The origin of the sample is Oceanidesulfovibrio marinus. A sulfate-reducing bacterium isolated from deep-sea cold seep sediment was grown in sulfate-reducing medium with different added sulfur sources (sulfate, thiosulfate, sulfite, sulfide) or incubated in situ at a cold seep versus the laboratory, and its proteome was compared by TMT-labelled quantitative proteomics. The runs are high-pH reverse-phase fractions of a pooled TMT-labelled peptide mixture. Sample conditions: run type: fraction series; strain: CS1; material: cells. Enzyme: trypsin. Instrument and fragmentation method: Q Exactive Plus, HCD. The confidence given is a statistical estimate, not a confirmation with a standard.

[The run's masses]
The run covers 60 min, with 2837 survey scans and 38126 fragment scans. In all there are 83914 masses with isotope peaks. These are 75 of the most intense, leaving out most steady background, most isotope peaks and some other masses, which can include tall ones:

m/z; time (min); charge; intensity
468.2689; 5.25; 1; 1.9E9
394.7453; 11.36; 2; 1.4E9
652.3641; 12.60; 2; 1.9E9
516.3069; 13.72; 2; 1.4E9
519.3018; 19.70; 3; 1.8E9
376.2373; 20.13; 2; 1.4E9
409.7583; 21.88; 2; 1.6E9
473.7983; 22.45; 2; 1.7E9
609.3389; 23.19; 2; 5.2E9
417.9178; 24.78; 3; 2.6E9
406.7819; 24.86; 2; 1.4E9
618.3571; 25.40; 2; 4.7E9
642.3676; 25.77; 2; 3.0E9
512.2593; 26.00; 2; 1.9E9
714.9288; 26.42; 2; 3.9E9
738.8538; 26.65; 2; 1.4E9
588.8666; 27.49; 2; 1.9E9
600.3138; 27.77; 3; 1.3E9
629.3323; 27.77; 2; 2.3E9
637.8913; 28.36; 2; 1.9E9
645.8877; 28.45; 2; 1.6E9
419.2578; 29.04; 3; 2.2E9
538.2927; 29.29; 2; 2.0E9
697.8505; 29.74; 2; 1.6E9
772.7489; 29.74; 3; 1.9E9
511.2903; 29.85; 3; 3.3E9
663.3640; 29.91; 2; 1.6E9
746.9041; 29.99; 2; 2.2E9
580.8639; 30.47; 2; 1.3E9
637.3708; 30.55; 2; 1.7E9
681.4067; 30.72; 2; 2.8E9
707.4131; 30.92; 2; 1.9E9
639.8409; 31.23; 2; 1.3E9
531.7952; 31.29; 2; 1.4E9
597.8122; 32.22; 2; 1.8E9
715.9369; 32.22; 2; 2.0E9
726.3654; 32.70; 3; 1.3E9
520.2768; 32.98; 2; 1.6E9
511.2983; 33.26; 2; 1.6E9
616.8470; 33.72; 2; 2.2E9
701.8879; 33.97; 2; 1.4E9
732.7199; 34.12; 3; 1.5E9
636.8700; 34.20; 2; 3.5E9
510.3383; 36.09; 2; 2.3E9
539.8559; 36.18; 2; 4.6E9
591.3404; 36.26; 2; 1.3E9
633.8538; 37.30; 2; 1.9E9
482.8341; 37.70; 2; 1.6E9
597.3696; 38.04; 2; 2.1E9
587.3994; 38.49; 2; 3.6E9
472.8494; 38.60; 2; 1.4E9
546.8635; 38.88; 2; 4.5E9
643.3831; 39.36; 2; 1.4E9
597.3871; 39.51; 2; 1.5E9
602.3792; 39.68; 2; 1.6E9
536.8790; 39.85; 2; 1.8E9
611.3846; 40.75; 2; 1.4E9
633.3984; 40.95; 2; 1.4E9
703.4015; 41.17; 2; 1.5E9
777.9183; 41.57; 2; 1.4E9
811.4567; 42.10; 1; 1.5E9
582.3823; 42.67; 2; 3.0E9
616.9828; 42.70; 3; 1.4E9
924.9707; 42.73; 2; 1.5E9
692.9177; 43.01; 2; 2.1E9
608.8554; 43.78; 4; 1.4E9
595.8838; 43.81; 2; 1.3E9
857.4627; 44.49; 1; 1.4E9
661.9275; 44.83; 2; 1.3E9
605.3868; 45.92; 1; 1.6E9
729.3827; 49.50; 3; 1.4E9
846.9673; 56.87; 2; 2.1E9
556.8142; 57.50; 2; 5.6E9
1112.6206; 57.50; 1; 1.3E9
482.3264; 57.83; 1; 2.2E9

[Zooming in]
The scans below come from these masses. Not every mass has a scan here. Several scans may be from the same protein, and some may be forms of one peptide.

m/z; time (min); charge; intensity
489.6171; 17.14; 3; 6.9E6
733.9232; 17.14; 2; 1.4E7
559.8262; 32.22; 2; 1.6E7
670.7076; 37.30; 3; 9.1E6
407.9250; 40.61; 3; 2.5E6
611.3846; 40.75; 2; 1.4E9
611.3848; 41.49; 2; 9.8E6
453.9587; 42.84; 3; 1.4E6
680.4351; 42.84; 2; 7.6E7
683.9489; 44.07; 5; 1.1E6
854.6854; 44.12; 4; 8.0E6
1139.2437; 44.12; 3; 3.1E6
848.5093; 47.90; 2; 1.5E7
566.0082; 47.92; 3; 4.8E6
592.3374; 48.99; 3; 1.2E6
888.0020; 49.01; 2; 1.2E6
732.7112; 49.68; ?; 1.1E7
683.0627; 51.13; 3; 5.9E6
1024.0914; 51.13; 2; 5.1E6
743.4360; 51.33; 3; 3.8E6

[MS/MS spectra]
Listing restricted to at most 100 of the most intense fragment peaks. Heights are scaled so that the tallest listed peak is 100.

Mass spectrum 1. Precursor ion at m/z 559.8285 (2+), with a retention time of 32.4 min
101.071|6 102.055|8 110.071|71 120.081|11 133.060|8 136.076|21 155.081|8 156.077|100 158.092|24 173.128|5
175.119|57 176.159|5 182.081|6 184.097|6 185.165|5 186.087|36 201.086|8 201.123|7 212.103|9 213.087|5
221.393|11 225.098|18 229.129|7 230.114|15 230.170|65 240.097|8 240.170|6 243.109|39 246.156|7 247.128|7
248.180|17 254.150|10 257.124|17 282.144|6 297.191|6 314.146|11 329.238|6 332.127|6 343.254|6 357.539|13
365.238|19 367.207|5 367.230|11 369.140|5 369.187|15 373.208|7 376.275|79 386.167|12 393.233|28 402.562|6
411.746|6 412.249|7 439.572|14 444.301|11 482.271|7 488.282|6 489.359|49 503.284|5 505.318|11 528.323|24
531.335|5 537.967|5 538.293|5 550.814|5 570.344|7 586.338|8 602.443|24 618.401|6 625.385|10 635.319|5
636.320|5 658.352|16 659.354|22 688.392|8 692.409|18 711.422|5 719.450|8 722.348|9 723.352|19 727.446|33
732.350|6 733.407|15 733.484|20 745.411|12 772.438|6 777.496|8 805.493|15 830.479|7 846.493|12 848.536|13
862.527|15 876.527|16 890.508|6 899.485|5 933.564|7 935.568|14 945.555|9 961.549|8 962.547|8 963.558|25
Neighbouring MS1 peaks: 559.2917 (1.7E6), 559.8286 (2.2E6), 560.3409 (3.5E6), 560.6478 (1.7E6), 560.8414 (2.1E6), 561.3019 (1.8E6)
Identified fragments: y1 at 376.275; whole tag at 230.170; y2 at 489.359; b2 at 186.087; a2 at 158.092; y3 at 602.443; y4 at 733.484; b3 at 257.124; y5 at 862.527; b4 at 386.167; b3-NH3 at 240.097; immonium E at 102.055; y6 at 933.564; a3 at 229.129; internal-AEM at 332.127; b4-NH3 at 369.140; p-H2O(2+) at 550.814
Top candidate: NAAEMLLK[TMT6plex]
How sure: secure

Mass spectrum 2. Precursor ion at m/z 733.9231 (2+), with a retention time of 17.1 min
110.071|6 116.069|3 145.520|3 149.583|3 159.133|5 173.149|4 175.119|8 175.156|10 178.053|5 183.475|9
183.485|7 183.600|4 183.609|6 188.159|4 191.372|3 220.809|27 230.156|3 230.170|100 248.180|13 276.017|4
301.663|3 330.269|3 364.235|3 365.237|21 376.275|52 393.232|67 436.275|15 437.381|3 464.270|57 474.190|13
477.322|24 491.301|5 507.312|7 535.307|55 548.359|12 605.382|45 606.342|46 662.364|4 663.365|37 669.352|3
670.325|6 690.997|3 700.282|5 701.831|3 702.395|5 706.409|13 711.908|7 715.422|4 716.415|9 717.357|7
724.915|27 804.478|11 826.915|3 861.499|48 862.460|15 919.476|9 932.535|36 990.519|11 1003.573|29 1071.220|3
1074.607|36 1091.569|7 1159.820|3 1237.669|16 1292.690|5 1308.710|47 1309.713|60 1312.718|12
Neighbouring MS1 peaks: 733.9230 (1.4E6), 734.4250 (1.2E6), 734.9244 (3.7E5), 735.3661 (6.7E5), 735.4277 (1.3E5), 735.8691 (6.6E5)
Identified fragments: whole tag at 230.170; b1 at 393.232; b2 at 464.270; b3 at 535.307; y1 at 376.275; y7 at 861.499; b4 at 606.342; y4 at 605.382; b5 at 663.365; y8 at 932.535; y10 at 1074.607; y9 at 1003.573; p-H2O(2+) at 724.915; y2 at 477.322; a1 at 365.237; b7 at 862.460; a2 at 436.275; y3 at 548.359; y6 at 804.478; b9 at 990.519; b8 at 919.476; y5-NH3 at 716.415; b10 at 1091.569; a3 at 507.312; y5-H2O at 715.422
Top candidate: [TMT6plex]-YAAAGAQGATK[TMT6plex]
How sure: secure

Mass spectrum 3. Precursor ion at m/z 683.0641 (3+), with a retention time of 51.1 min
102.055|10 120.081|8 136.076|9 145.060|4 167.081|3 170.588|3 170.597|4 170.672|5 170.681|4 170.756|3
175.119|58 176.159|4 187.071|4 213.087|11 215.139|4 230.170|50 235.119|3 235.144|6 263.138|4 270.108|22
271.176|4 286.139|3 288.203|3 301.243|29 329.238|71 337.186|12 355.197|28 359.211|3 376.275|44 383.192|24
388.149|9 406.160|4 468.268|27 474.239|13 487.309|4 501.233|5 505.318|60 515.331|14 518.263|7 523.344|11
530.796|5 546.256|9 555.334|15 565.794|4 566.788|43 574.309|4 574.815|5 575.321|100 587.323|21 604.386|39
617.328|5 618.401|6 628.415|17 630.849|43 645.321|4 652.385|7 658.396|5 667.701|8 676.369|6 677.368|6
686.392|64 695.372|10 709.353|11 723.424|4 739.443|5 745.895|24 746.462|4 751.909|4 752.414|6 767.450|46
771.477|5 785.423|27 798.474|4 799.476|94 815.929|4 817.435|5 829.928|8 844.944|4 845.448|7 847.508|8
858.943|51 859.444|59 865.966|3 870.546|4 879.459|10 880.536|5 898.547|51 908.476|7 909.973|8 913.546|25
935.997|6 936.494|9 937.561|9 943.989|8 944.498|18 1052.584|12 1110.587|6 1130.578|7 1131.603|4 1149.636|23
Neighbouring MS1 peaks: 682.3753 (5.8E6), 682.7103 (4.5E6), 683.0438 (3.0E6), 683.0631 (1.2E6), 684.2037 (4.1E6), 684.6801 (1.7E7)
Identified fragments: y8(2+) at 575.321; b5 at 799.476; b4 at 686.392; y2 at 505.318; b6 at 898.547; whole tag at 230.170; y4 at 767.450; y1 at 376.275; y3 at 604.386; internal-PN[Deamidated]GI at 383.192; y8 at 1149.636; internal-PN[Deamidated]G at 270.108; b3 at 587.323; b2 at 474.239; y7 at 1052.584; immonium E at 102.055; internal-PN[Deamidated]GIY at 546.256; immonium Y at 136.076; y6 at 937.561; a5 at 771.477; y5 at 880.536; a4 at 658.396; a6 at 870.546; y2-H2O at 487.309; internal-PN[Deamidated]GIYV at 645.321; internal-N[Deamidated]GI at 286.139; b1 at 359.211
Top candidate: [TMT6plex]-EDLVLVPN[Deamidated]GIYVEK[TMT6plex]
How sure: secure

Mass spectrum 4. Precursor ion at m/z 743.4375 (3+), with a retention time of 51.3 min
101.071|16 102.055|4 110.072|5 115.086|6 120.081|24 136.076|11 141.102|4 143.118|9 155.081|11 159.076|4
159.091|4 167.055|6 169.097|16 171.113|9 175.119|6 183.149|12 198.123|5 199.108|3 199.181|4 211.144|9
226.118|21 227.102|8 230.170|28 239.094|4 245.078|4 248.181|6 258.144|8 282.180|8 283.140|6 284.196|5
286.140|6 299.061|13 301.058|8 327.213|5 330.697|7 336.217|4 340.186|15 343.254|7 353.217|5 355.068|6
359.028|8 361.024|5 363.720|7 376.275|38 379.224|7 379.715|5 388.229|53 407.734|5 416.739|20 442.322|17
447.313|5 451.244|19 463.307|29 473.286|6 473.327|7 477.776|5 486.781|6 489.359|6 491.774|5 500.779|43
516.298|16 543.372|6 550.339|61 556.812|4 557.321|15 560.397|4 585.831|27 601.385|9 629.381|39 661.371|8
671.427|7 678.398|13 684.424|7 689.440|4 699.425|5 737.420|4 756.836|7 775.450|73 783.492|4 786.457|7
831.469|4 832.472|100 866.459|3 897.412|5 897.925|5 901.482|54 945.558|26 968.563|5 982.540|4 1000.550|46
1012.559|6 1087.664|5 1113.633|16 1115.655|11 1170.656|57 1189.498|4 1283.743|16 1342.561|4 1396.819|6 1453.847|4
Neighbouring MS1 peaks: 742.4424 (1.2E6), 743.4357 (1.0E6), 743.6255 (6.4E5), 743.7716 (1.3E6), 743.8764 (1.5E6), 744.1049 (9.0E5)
Identified fragments: y6 at 832.472; y5 at 775.450; y3 at 550.339; b9 at 1170.656; b6 at 901.482; y5(2+) at 388.229; b7 at 1000.550; y1 at 376.275; y2 at 463.307; whole tag at 230.170; y7 at 945.558; internal-PQ at 226.118; y6(2+) at 416.739; b2 at 442.322; immonium Q at 101.071; b8 at 1113.633; b10 at 1283.743; y4 at 678.398; y9 at 1115.655; internal-GP at 155.081; internal-LG-CO at 143.118; internal-LG at 171.113; y4-NH3 at 661.371; b4 at 671.427; y5-H2O(2+) at 379.224; b1 at 343.254; b5 at 786.457; y4-H2O(2+) at 330.697; y7(2+) at 473.286; internal-GPQ at 283.140; b3 at 543.372; b11 at 1396.819; y6-H2O(2+) at 407.734; y5-NH3(2+) at 379.715; internal-PQ-CO at 198.123; internal-LGI at 284.196; b7-H2O at 982.540; b12 at 1453.847
Top candidate: [TMT6plex]-LVTQDDVLGIIGPQSSK[TMT6plex]
How sure: secure

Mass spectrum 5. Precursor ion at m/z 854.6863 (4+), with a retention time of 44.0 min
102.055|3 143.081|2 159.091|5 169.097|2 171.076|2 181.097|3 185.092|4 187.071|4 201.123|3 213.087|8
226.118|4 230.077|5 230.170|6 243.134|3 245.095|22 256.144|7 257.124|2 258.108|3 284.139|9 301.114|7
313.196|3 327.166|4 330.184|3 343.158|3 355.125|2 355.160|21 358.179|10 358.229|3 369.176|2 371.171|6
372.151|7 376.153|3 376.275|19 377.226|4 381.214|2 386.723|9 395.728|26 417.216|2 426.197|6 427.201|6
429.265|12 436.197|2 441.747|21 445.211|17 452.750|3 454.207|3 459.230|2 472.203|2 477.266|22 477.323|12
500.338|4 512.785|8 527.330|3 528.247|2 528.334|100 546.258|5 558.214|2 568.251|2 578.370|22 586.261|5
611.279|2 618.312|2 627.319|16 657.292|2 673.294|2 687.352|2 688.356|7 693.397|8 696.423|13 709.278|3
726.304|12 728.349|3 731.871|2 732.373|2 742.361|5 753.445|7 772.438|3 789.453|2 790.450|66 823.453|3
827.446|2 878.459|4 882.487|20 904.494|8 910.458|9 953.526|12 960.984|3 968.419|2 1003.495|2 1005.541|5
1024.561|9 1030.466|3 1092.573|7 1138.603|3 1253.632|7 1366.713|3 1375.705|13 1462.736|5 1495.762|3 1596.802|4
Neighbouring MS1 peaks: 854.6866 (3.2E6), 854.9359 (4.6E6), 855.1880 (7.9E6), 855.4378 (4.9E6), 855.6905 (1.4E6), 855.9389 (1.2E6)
Identified fragments: b3 at 528.334; y5 at 790.450; y5(2+) at 395.728; y3 at 578.370; internal-PM[Oxidation] at 245.095; internal-PAGE at 355.160; b7 at 882.487; y1 at 376.275; internal-PM[Oxidation]IS at 445.211; b5 at 696.423; y10 at 1375.705; y2 at 477.323; b8 at 953.526; b2 at 429.265; internal-PM[Oxidation]I at 358.179; internal-PW at 284.139; b9 at 1024.561; y14(2+) at 910.458; y5-H2O(2+) at 386.723; y6 at 904.494; internal-PD at 213.087; y4 at 693.397; b6 at 753.445; internal-AND at 301.114; internal-AAND at 372.151; y8 at 1092.573; b11 at 1253.632; y10(2+) at 688.356; internal-PW-CO at 256.144; whole tag at 230.170; internal-PAGEA at 426.197; internal-SPW at 371.171; y7 at 1005.541; internal-PWSTN at 586.261; immonium W at 159.091; internal-ND at 230.077; y11 at 1462.736; b14 at 1596.802; y14-CH4SO(2+) at 878.459; internal-GE at 187.071; internal-PAG at 226.118; internal-SP at 185.092; a3 at 500.338; b10 at 1138.603; internal-LE at 243.134; y5-H2O at 772.438; internal-NDL at 343.158; internal-AGE at 258.108; y6(2+) at 452.750; immonium E at 102.055; b1 at 358.229; b13 at 1495.762; internal-IS at 201.123; y15(2+) at 960.984; b12 at 1366.713; y11(2+)+i at 732.373; y11(2+) at 731.871; internal-TPM[Oxidation]I at 459.230; internal-PA at 169.097; internal-AAN at 257.124; internal-NDLE at 472.203; internal-AA at 143.081
Top candidate: [TMT6plex]-QAVPAGEAANDLETPM[Oxidation]ISPWSTNPDTTK[TMT6plex]
How sure: secure

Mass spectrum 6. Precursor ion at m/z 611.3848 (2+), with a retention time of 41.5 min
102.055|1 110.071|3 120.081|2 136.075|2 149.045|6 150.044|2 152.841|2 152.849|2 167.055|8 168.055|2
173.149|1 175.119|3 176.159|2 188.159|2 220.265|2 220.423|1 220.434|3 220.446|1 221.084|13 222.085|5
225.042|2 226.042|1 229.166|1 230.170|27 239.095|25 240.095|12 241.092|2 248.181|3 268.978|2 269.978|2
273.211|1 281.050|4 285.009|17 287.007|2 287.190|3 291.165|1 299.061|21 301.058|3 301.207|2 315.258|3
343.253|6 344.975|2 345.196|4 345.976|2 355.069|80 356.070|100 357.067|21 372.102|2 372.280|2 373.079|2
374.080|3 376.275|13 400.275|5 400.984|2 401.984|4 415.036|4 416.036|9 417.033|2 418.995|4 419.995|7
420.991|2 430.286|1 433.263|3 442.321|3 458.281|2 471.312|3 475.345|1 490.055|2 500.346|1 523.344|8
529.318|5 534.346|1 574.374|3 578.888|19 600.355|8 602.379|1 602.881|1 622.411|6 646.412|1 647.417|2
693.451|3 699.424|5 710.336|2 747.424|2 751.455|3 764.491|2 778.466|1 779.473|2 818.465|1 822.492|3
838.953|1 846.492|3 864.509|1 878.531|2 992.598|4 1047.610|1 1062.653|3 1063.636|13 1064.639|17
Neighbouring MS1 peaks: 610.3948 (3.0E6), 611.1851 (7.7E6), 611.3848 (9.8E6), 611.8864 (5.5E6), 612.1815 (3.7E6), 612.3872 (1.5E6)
Identified fragments: whole tag at 230.170; y1 at 376.275; b4 at 600.355; y2 at 523.344; y3 at 622.411; b5 at 699.424; b2 at 400.275; b1 at 287.190; y5 at 822.492; b6 at 846.492; b3 at 471.312; y4 at 751.455; a2 at 372.280; immonium F at 120.081; p-H2O(2+)+i at 602.881; p-H2O(2+) at 602.379; immonium E at 102.055
Top candidate: [TMT6plex]-GLAEVFK[TMT6plex]
How sure: probable

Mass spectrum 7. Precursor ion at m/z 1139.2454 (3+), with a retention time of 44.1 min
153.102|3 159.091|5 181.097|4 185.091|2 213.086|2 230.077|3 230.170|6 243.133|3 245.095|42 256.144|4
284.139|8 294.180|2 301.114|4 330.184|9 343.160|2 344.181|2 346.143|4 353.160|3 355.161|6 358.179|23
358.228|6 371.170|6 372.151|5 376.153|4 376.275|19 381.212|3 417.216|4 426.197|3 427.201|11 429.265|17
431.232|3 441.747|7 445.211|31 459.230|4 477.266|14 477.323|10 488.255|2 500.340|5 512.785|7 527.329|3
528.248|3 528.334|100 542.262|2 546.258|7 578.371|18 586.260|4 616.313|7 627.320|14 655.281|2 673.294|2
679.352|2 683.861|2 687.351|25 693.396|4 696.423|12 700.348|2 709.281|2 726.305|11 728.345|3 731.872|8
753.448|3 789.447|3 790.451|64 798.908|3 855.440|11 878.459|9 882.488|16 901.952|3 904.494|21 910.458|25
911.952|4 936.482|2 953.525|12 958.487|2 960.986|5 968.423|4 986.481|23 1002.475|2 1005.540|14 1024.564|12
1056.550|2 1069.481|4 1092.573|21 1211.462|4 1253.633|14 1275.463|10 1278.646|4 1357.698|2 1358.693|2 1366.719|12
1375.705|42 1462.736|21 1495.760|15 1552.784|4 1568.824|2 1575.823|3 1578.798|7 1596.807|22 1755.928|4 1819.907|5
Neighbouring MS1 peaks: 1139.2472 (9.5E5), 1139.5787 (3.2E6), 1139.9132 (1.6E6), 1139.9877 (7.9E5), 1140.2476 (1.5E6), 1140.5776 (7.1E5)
Same neutral mass as scan 5, at another charge and at about the same time. The peaks in common include that scan's y6, y7, y8, y10, y11, y11(2+), y14(2+) and y15(2+).
Identified fragments: b3 at 528.334; y5 at 790.451; internal-PM[Oxidation] at 245.095; y10 at 1375.705; internal-PM[Oxidation]IS at 445.211; y14(2+) at 910.458; internal-PM[Oxidation]I at 358.179; b14 at 1596.807; y11 at 1462.736; y6 at 904.494; y8 at 1092.573; y1 at 376.275; y3 at 578.371; b2 at 429.265; b7 at 882.488; b13 at 1495.760; y7 at 1005.540; b11 at 1253.633; b5 at 696.423; b8 at 953.525; b9 at 1024.564; b12 at 1366.719; y2 at 477.323; y14-CH4SO(2+) at 878.459; y11(2+) at 731.872; internal-PW at 284.139; b14-H2O at 1578.798; whole tag at 230.170; b1 at 358.228; internal-PAGE at 355.161; internal-SPW at 371.170; y15(2+) at 960.986; internal-AAND at 372.151; a3 at 500.340; y14 at 1819.907; immonium W at 159.091; internal-PW-CO at 256.144; internal-PWSTN at 586.260; internal-AND at 301.114; y4 at 693.396; y9 at 1278.646; internal-TPM[Oxidation] at 346.143; internal-TPM[Oxidation]I at 459.230; b6 at 753.448; y12 at 1575.823; y14-NH3(2+) at 901.952; internal-PM[Oxidation]ISPW at 728.345; internal-PAGEA at 426.197; internal-LE at 243.133; internal-ND at 230.077; internal-SPW-H2O at 353.160; internal-PD at 213.086; y10-H2O+i at 1358.693; internal-NDL at 343.160; internal-LET at 344.181; y10-H2O at 1357.698; internal-SP at 185.091; internal-PM[Oxidation]ISP at 542.262; y10-H2O(2+) at 679.352
Top candidate: [TMT6plex]-QAVPAGEAANDLETPM[Oxidation]ISPWSTNPDTTK[TMT6plex]
How sure: secure

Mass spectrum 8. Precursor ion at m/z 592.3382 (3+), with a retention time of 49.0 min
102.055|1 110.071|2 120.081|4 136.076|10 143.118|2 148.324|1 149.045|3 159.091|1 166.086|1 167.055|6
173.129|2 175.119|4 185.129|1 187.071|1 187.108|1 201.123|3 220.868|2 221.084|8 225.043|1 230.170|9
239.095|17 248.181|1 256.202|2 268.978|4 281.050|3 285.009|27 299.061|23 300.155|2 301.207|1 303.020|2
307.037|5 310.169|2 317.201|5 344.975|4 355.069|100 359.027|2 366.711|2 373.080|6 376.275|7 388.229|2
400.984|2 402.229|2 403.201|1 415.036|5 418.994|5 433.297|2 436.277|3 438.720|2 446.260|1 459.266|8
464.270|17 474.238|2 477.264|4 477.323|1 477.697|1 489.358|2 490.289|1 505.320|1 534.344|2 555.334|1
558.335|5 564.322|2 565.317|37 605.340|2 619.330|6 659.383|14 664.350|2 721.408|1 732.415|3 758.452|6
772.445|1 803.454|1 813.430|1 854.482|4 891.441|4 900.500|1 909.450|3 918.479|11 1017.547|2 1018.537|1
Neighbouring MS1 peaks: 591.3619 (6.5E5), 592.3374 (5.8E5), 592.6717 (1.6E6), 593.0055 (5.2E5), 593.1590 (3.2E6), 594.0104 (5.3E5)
Identified fragments: y6 at 659.383; b6 at 918.479; whole tag at 230.170; y4 at 459.266; y7 at 758.452; b3 at 619.330; y5 at 558.335; b6-CH4SO at 854.482; y1 at 175.119; b4 at 732.415; b7 at 1017.547; y3 at 388.229; b5 at 803.454; immonium E at 102.055; b3-CH4SO at 555.334; b2 at 490.289
Top candidate: [TMT6plex]-M[Oxidation]LELADVVTVANVR
How sure: probable

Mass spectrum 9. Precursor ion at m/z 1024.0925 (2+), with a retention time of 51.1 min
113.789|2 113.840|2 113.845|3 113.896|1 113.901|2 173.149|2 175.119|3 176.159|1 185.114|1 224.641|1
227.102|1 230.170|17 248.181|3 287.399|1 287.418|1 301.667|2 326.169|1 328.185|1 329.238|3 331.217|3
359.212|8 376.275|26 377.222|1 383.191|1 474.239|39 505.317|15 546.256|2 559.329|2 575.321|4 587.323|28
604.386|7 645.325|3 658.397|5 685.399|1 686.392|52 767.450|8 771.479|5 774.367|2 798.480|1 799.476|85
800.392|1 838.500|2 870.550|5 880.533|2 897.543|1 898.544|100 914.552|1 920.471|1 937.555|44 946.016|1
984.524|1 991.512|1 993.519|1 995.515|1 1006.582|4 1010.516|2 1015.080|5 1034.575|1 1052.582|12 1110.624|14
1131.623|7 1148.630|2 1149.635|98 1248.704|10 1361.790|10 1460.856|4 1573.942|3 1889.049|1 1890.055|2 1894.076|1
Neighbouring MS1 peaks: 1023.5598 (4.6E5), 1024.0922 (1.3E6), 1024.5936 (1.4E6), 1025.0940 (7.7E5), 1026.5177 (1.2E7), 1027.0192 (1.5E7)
The same neutral mass as scan 3, in a different charge state and at about the same time. Recurring here: scan 3's y2, y3, y4, y5, y6, y7, y8 and y8(2+).
Identified fragments: b6 at 898.544; y8 at 1149.635; b5 at 799.476; b4 at 686.392; y6 at 937.555; b2 at 474.239; b3 at 587.323; y1 at 376.275; whole tag at 230.170; y2 at 505.317; b8 at 1110.624; y7 at 1052.582; y9 at 1248.704; y10 at 1361.790; y4 at 767.450; b1 at 359.212; y3 at 604.386; y8-H2O at 1131.623; a6 at 870.550; a5 at 771.479; a4 at 658.397; p-H2O(2+) at 1015.080; y8(2+) at 575.321; y11 at 1460.856; a1 at 331.217; y12 at 1573.942; internal-PN[Deamidated]GIYV at 645.325; a3 at 559.329; y5 at 880.533; internal-PN[Deamidated]GIY at 546.256; internal-PN[Deamidated]GI at 383.191; internal-DLV at 328.185; y7-H2O at 1034.575
Top candidate: [TMT6plex]-EDLVLVPN[Deamidated]GIYVEK[TMT6plex]
How sure: secure

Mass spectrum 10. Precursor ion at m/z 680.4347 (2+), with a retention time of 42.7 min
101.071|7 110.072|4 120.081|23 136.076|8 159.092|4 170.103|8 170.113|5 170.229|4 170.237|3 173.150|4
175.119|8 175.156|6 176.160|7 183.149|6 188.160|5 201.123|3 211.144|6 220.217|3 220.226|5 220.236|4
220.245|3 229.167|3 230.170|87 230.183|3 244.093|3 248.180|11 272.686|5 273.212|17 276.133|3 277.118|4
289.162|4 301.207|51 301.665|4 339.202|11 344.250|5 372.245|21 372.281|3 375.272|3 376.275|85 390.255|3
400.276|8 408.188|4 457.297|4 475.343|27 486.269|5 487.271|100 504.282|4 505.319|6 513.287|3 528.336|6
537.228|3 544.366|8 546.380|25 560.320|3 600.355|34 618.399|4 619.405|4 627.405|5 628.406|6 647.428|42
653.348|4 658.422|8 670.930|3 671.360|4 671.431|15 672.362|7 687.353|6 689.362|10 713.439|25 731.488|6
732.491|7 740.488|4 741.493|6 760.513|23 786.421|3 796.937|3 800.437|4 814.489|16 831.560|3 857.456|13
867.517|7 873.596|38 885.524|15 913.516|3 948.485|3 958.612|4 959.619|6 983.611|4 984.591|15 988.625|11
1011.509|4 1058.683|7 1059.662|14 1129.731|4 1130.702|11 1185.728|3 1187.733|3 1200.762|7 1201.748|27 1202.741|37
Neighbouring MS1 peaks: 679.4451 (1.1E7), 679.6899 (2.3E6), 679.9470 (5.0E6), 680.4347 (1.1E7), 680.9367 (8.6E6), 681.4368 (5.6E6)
Identified fragments: b3 at 487.271; whole tag at 230.170; y1 at 376.275; b1 at 301.207; y4 at 647.428; y6 at 873.596; b4 at 600.355; y2 at 475.343; b5 at 713.439; y3 at 546.380; y5 at 760.513; b2 at 372.245; a1 at 273.212; b6 at 814.489; p-H2O(2+) at 671.431; b7 at 885.524; b8 at 984.591; y8 at 1059.662; y7 at 988.625; b7-H2O at 867.517; a2 at 344.250
Top candidate: [TMT6plex]-AADLLTAVK[TMT6plex]
How sure: secure

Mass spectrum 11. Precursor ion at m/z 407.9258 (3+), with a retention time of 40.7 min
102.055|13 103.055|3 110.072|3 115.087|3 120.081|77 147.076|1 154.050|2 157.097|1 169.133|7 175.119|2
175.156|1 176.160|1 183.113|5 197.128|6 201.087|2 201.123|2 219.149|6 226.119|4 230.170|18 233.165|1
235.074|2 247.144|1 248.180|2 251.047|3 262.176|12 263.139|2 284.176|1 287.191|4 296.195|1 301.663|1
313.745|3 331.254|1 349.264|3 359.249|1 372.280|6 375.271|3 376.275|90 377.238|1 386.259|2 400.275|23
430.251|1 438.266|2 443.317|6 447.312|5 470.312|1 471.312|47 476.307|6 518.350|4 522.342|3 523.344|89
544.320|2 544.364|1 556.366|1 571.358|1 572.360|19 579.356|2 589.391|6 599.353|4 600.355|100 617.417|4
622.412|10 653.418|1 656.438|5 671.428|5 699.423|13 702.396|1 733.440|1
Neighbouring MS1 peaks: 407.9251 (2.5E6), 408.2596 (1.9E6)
Same neutral mass as scan 6, in a different charge state. Shared peaks include scan 6's b1, b2, b3, b4, b5, y1, y2 and y3.
Identified fragments: b4 at 600.355; y1 at 376.275; y2 at 523.344; immonium F at 120.081; b3 at 471.312; b2 at 400.275; a4 at 572.360; whole tag at 230.170; immonium E at 102.055; b5 at 699.423; y2(2+) at 262.176; y3 at 622.412; a3 at 443.317; internal-VF-CO at 219.149; a2 at 372.280; a5 at 671.428; b1 at 287.191; internal-AE at 201.087; y1-NH3 at 359.249; internal-VF at 247.144; y4-H2O at 733.440
Top candidate: [TMT6plex]-GLAEVFK[TMT6plex]
How sure: probable

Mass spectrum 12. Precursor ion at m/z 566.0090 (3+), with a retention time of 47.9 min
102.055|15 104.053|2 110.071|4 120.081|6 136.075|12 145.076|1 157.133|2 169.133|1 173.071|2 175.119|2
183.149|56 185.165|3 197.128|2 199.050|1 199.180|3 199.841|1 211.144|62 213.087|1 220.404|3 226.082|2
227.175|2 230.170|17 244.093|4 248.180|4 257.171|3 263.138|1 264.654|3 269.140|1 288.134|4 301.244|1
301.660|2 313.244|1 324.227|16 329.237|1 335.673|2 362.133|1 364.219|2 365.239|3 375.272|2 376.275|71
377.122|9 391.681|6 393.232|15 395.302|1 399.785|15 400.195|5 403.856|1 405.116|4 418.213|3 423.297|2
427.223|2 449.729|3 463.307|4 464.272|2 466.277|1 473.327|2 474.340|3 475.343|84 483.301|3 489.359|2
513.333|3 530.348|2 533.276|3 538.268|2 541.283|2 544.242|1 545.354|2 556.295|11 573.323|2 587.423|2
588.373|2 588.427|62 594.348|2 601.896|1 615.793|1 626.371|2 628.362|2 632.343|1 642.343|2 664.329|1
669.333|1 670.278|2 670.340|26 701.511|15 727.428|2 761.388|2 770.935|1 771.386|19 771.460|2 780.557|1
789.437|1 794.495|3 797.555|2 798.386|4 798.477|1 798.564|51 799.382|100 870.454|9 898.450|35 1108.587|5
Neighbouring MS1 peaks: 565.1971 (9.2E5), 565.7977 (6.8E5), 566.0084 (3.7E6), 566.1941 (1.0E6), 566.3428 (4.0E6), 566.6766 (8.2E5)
Identified fragments: b4 at 799.382; y2 at 475.343; y1 at 376.275; internal-PL at 211.144; y3 at 588.427; internal-PL-CO at 183.149; y5 at 798.564; b5 at 898.450; b3 at 670.340; a4 at 771.386; whole tag at 230.170; internal-PLI at 324.227; y5(2+) at 399.785; y4 at 701.511; immonium E at 102.055; b1 at 393.232; immonium Y at 136.075; b2 at 556.295; a5 at 870.454; b7 at 1108.587; internal-NE at 244.093; internal-LI-CO at 199.180; a1 at 365.239; internal-VP at 197.128; internal-VPLI at 423.297; internal-NE-H2O at 226.082; internal-LI at 227.175; a3 at 642.343; internal-VP-CO at 169.133
Top candidate: [TMT6plex]-YYNEVPLIVK[TMT6plex]
How sure: secure

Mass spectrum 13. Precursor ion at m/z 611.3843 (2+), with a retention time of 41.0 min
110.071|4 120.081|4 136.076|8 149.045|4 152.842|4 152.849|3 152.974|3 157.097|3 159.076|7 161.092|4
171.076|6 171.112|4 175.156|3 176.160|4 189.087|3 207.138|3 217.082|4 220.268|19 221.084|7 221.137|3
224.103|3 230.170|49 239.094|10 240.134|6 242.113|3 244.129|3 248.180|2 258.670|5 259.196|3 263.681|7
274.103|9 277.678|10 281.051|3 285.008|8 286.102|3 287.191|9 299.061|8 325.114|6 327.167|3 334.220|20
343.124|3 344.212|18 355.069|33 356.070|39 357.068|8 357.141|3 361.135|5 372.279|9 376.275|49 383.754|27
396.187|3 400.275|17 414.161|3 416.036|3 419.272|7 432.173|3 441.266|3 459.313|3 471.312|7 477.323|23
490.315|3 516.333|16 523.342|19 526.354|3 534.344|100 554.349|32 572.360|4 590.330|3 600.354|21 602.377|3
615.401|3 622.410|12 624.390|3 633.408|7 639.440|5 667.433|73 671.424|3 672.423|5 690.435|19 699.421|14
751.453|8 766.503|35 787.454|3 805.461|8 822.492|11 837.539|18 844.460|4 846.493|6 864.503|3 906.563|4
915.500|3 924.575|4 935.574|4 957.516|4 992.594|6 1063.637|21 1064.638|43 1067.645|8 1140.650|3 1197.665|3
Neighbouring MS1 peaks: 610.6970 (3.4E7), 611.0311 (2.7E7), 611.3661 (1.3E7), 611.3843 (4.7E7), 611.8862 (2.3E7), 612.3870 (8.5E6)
The same precursor as scan 6. Recurring here: scan 6's b4, b5, b6, y1, y2, y3, y4 and y5.
Identified fragments: y1 at 376.275; whole tag at 230.170; b4 at 600.354; y2 at 523.342; b2 at 400.275; b5 at 699.421; y3 at 622.410; y5 at 822.492; b1 at 287.191; a2 at 372.279; y5-NH3 at 805.461; y4 at 751.453; b3 at 471.312; b6 at 846.493; y6 at 935.574; immonium F at 120.081; a4 at 572.360; p-H2O(2+) at 602.377; a5 at 671.424; a1 at 259.196
Top candidate: [TMT6plex]-GLAEVFK[TMT6plex]
How sure: secure
Probable co-eluting peptide: [TMT6plex]-NPLLVASTDGVGTK[TMT6plex], 3+, precursor 610.70. Ions: b2 at 441.266; y2 at 477.323; y3 at 534.344; b3 at 554.349; y4 at 633.408; b4 at 667.433; y5 at 690.435; b5 at 766.503; b6 at 837.539; b7 at 924.575; b9 at 1140.650; b10 at 1197.665

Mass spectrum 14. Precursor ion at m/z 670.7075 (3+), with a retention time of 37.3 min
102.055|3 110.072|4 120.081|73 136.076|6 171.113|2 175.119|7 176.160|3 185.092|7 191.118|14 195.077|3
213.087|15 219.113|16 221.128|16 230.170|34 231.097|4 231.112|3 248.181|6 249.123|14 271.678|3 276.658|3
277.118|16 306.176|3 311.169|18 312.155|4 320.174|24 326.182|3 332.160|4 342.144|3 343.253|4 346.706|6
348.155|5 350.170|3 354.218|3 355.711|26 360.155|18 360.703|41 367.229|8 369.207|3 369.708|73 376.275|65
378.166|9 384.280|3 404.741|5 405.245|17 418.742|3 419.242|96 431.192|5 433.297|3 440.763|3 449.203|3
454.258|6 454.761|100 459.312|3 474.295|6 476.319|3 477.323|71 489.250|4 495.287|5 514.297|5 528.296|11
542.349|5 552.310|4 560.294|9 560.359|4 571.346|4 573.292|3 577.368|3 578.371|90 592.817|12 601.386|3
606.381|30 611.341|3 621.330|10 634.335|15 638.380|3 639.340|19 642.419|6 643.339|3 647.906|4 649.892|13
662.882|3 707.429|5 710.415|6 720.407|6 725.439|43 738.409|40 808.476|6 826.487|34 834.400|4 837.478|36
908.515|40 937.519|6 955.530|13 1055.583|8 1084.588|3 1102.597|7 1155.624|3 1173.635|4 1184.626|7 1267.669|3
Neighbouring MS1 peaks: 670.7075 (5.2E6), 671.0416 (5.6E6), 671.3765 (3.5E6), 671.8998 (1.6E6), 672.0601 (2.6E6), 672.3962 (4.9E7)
Identified fragments: b8(2+) at 454.761; b7(2+) at 419.242; y3 at 578.371; b6(2+) at 369.708; immonium F at 120.081; y2 at 477.323; y1 at 376.275; y4 at 725.439; b6-H2O(2+) at 360.703; b8 at 908.515; b6 at 738.409; b7 at 837.478; y5 at 826.487; whole tag at 230.170; b5(2+) at 320.174; b5 at 639.340; internal-FET-H2O at 360.155; b5-H2O(2+) at 311.169; internal-FE at 277.118; internal-TF-CO at 221.128; internal-AF at 219.113; b11-H2O(2+) at 634.335; internal-ET-H2O at 213.087; internal-TF at 249.123; internal-AF-CO at 191.118; y6 at 955.530; b10(2+) at 592.817; b9(2+) at 528.296; b5-H2O at 621.330; internal-FET at 378.166; b1 at 367.229; b9 at 1055.583; b10 at 1184.626; y7 at 1102.597; a6 at 710.415; y6-H2O at 937.519; y5-H2O at 808.476; y5-H2O(2+) at 404.741; b3 at 495.287; internal-AFE at 348.155; y4-H2O at 707.429; b4 at 552.310; internal-TFT-H2O at 332.160; y3-H2O at 560.359; immonium H at 110.072; y8 at 1173.635; internal-ET at 231.097; b11-H2O at 1267.669; b11(2+) at 643.339; immonium E at 102.055; y2-H2O at 459.312; y7-H2O at 1084.588; b4(2+) at 276.658; y4-H2O(2+) at 354.218; y8-H2O at 1155.624; internal-AFET at 449.203; internal-TFT at 350.170; internal-TF-H2O at 231.112; internal-VA at 171.113
Top candidate: [TMT6plex]-HGAGSVVAFETFTTK[TMT6plex]
How sure: secure

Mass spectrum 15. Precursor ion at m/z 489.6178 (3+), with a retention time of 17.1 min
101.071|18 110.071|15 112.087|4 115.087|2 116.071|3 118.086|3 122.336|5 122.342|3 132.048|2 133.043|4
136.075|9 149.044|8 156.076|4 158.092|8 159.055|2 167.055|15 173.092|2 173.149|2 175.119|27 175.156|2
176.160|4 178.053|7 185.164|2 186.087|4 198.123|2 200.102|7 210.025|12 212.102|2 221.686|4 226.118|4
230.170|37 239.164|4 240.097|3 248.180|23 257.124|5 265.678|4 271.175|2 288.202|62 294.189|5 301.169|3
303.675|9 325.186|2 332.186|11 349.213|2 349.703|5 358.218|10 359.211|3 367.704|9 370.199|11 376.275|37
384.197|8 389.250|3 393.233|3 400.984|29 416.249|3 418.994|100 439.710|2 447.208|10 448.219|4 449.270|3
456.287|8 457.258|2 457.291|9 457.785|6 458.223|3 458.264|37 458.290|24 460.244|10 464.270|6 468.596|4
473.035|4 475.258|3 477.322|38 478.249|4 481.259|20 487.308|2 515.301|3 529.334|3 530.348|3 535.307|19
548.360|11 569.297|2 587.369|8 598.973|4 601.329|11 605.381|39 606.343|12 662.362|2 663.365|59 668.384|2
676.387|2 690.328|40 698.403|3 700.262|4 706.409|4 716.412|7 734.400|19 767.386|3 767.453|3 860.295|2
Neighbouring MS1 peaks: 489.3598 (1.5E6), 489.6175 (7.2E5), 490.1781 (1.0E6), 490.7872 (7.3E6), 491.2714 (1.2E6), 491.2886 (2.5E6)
The same neutral mass as scan 2, at another charge and at about the same time. Recurring here: that scan's b2, b3, b4, b5, y1, y2, y3 and y4.
Identified fragments: b5 at 663.365; y4 at 605.381; y2 at 477.322; whole tag at 230.170; y1 at 376.275; b6 at 734.400; b3 at 535.307; immonium Q at 101.071; b4 at 606.343; y3 at 548.360; y5-H2O(2+) at 358.218; immonium Y at 136.075; y4-H2O at 587.369; internal-AAG at 200.102; y5-NH3 at 716.412; b2 at 464.270; y4-H2O(2+) at 294.189; internal-GAQ at 257.124; y3-H2O(2+) at 265.678; a6 at 706.409; y2(2+) at 239.164; b1 at 393.233; y3-H2O at 530.348
Top candidate: [TMT6plex]-YAAAGAQGATK[TMT6plex]
How sure: secure

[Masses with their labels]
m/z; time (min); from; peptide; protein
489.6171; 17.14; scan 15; [TMT6plex]-YAAAGAQGATK[TMT6plex]; ABC transporter substrate-binding protein (A0A6P1ZF97)
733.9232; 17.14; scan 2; [TMT6plex]-YAAAGAQGATK[TMT6plex]; ABC transporter substrate-binding protein (A0A6P1ZF97)
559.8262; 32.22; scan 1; NAAEMLLK[TMT6plex]; ABC transporter substrate-binding protein (A0A6P1ZF97)
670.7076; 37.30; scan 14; [TMT6plex]-HGAGSVVAFETFTTK[TMT6plex]; ABC transporter substrate-binding protein (A0A6P1ZF97)
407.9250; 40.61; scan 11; [TMT6plex]-GLAEVFK[TMT6plex]; ABC transporter substrate-binding protein (A0A6P1ZF97)
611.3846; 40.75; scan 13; [TMT6plex]-GLAEVFK[TMT6plex]; ABC transporter substrate-binding protein (A0A6P1ZF97)
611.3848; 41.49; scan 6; [TMT6plex]-GLAEVFK[TMT6plex]; ABC transporter substrate-binding protein (A0A6P1ZF97)
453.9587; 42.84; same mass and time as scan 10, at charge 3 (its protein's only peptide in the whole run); [TMT6plex]-AADLLTAVK[TMT6plex]; Uncharacterized protein (A0A6P1ZHN8) (rests on one peptide)
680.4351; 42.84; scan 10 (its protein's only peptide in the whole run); [TMT6plex]-AADLLTAVK[TMT6plex]; Uncharacterized protein (A0A6P1ZHN8) (rests on one peptide)
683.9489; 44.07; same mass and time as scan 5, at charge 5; [TMT6plex]-QAVPAGEAANDLETPM[Oxidation]ISPWSTNPDTTK[TMT6plex]; ABC transporter substrate-binding protein (A0A6P1ZF97)
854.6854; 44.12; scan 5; [TMT6plex]-QAVPAGEAANDLETPM[Oxidation]ISPWSTNPDTTK[TMT6plex]; ABC transporter substrate-binding protein (A0A6P1ZF97)
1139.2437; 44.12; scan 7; [TMT6plex]-QAVPAGEAANDLETPM[Oxidation]ISPWSTNPDTTK[TMT6plex]; ABC transporter substrate-binding protein (A0A6P1ZF97)
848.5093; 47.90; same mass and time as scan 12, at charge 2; [TMT6plex]-YYNEVPLIVK[TMT6plex]; ABC transporter substrate-binding protein (A0A6P1ZF97)
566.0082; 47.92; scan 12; [TMT6plex]-YYNEVPLIVK[TMT6plex]; ABC transporter substrate-binding protein (A0A6P1ZF97)
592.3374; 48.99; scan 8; [TMT6plex]-M[Oxidation]LELADVVTVANVR; Glycosyltransferase family 1 protein (A0A6P1ZP45)
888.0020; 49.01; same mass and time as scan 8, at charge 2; [TMT6plex]-M[Oxidation]LELADVVTVANVR; Glycosyltransferase family 1 protein (A0A6P1ZP45)
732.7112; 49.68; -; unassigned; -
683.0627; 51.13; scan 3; [TMT6plex]-EDLVLVPN[Deamidated]GIYVEK[TMT6plex]; Glycosyltransferase family 1 protein (A0A6P1ZP45)
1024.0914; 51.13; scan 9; [TMT6plex]-EDLVLVPN[Deamidated]GIYVEK[TMT6plex]; Glycosyltransferase family 1 protein (A0A6P1ZP45)
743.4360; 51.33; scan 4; [TMT6plex]-LVTQDDVLGIIGPQSSK[TMT6plex]; ABC transporter substrate-binding protein (A0A6P1ZF97)

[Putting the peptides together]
- Scans 1, 2, 4, 5, 6, 7, 11, 12, 13, 14 and 15: 7 peptides of ABC transporter substrate-binding protein (DQK91_13695, A0A6P1ZF97). These scans cover residues 45-52, 90-134, 179-185, 192-206, 230-239 and 278-288 of its 385 residues.
- Scans 3, 8 and 9: 2 peptides of Glycosyltransferase family 1 protein (DQK91_05445, A0A6P1ZP45). These scans cover residues 115-128 and 138-151 of its 343 residues.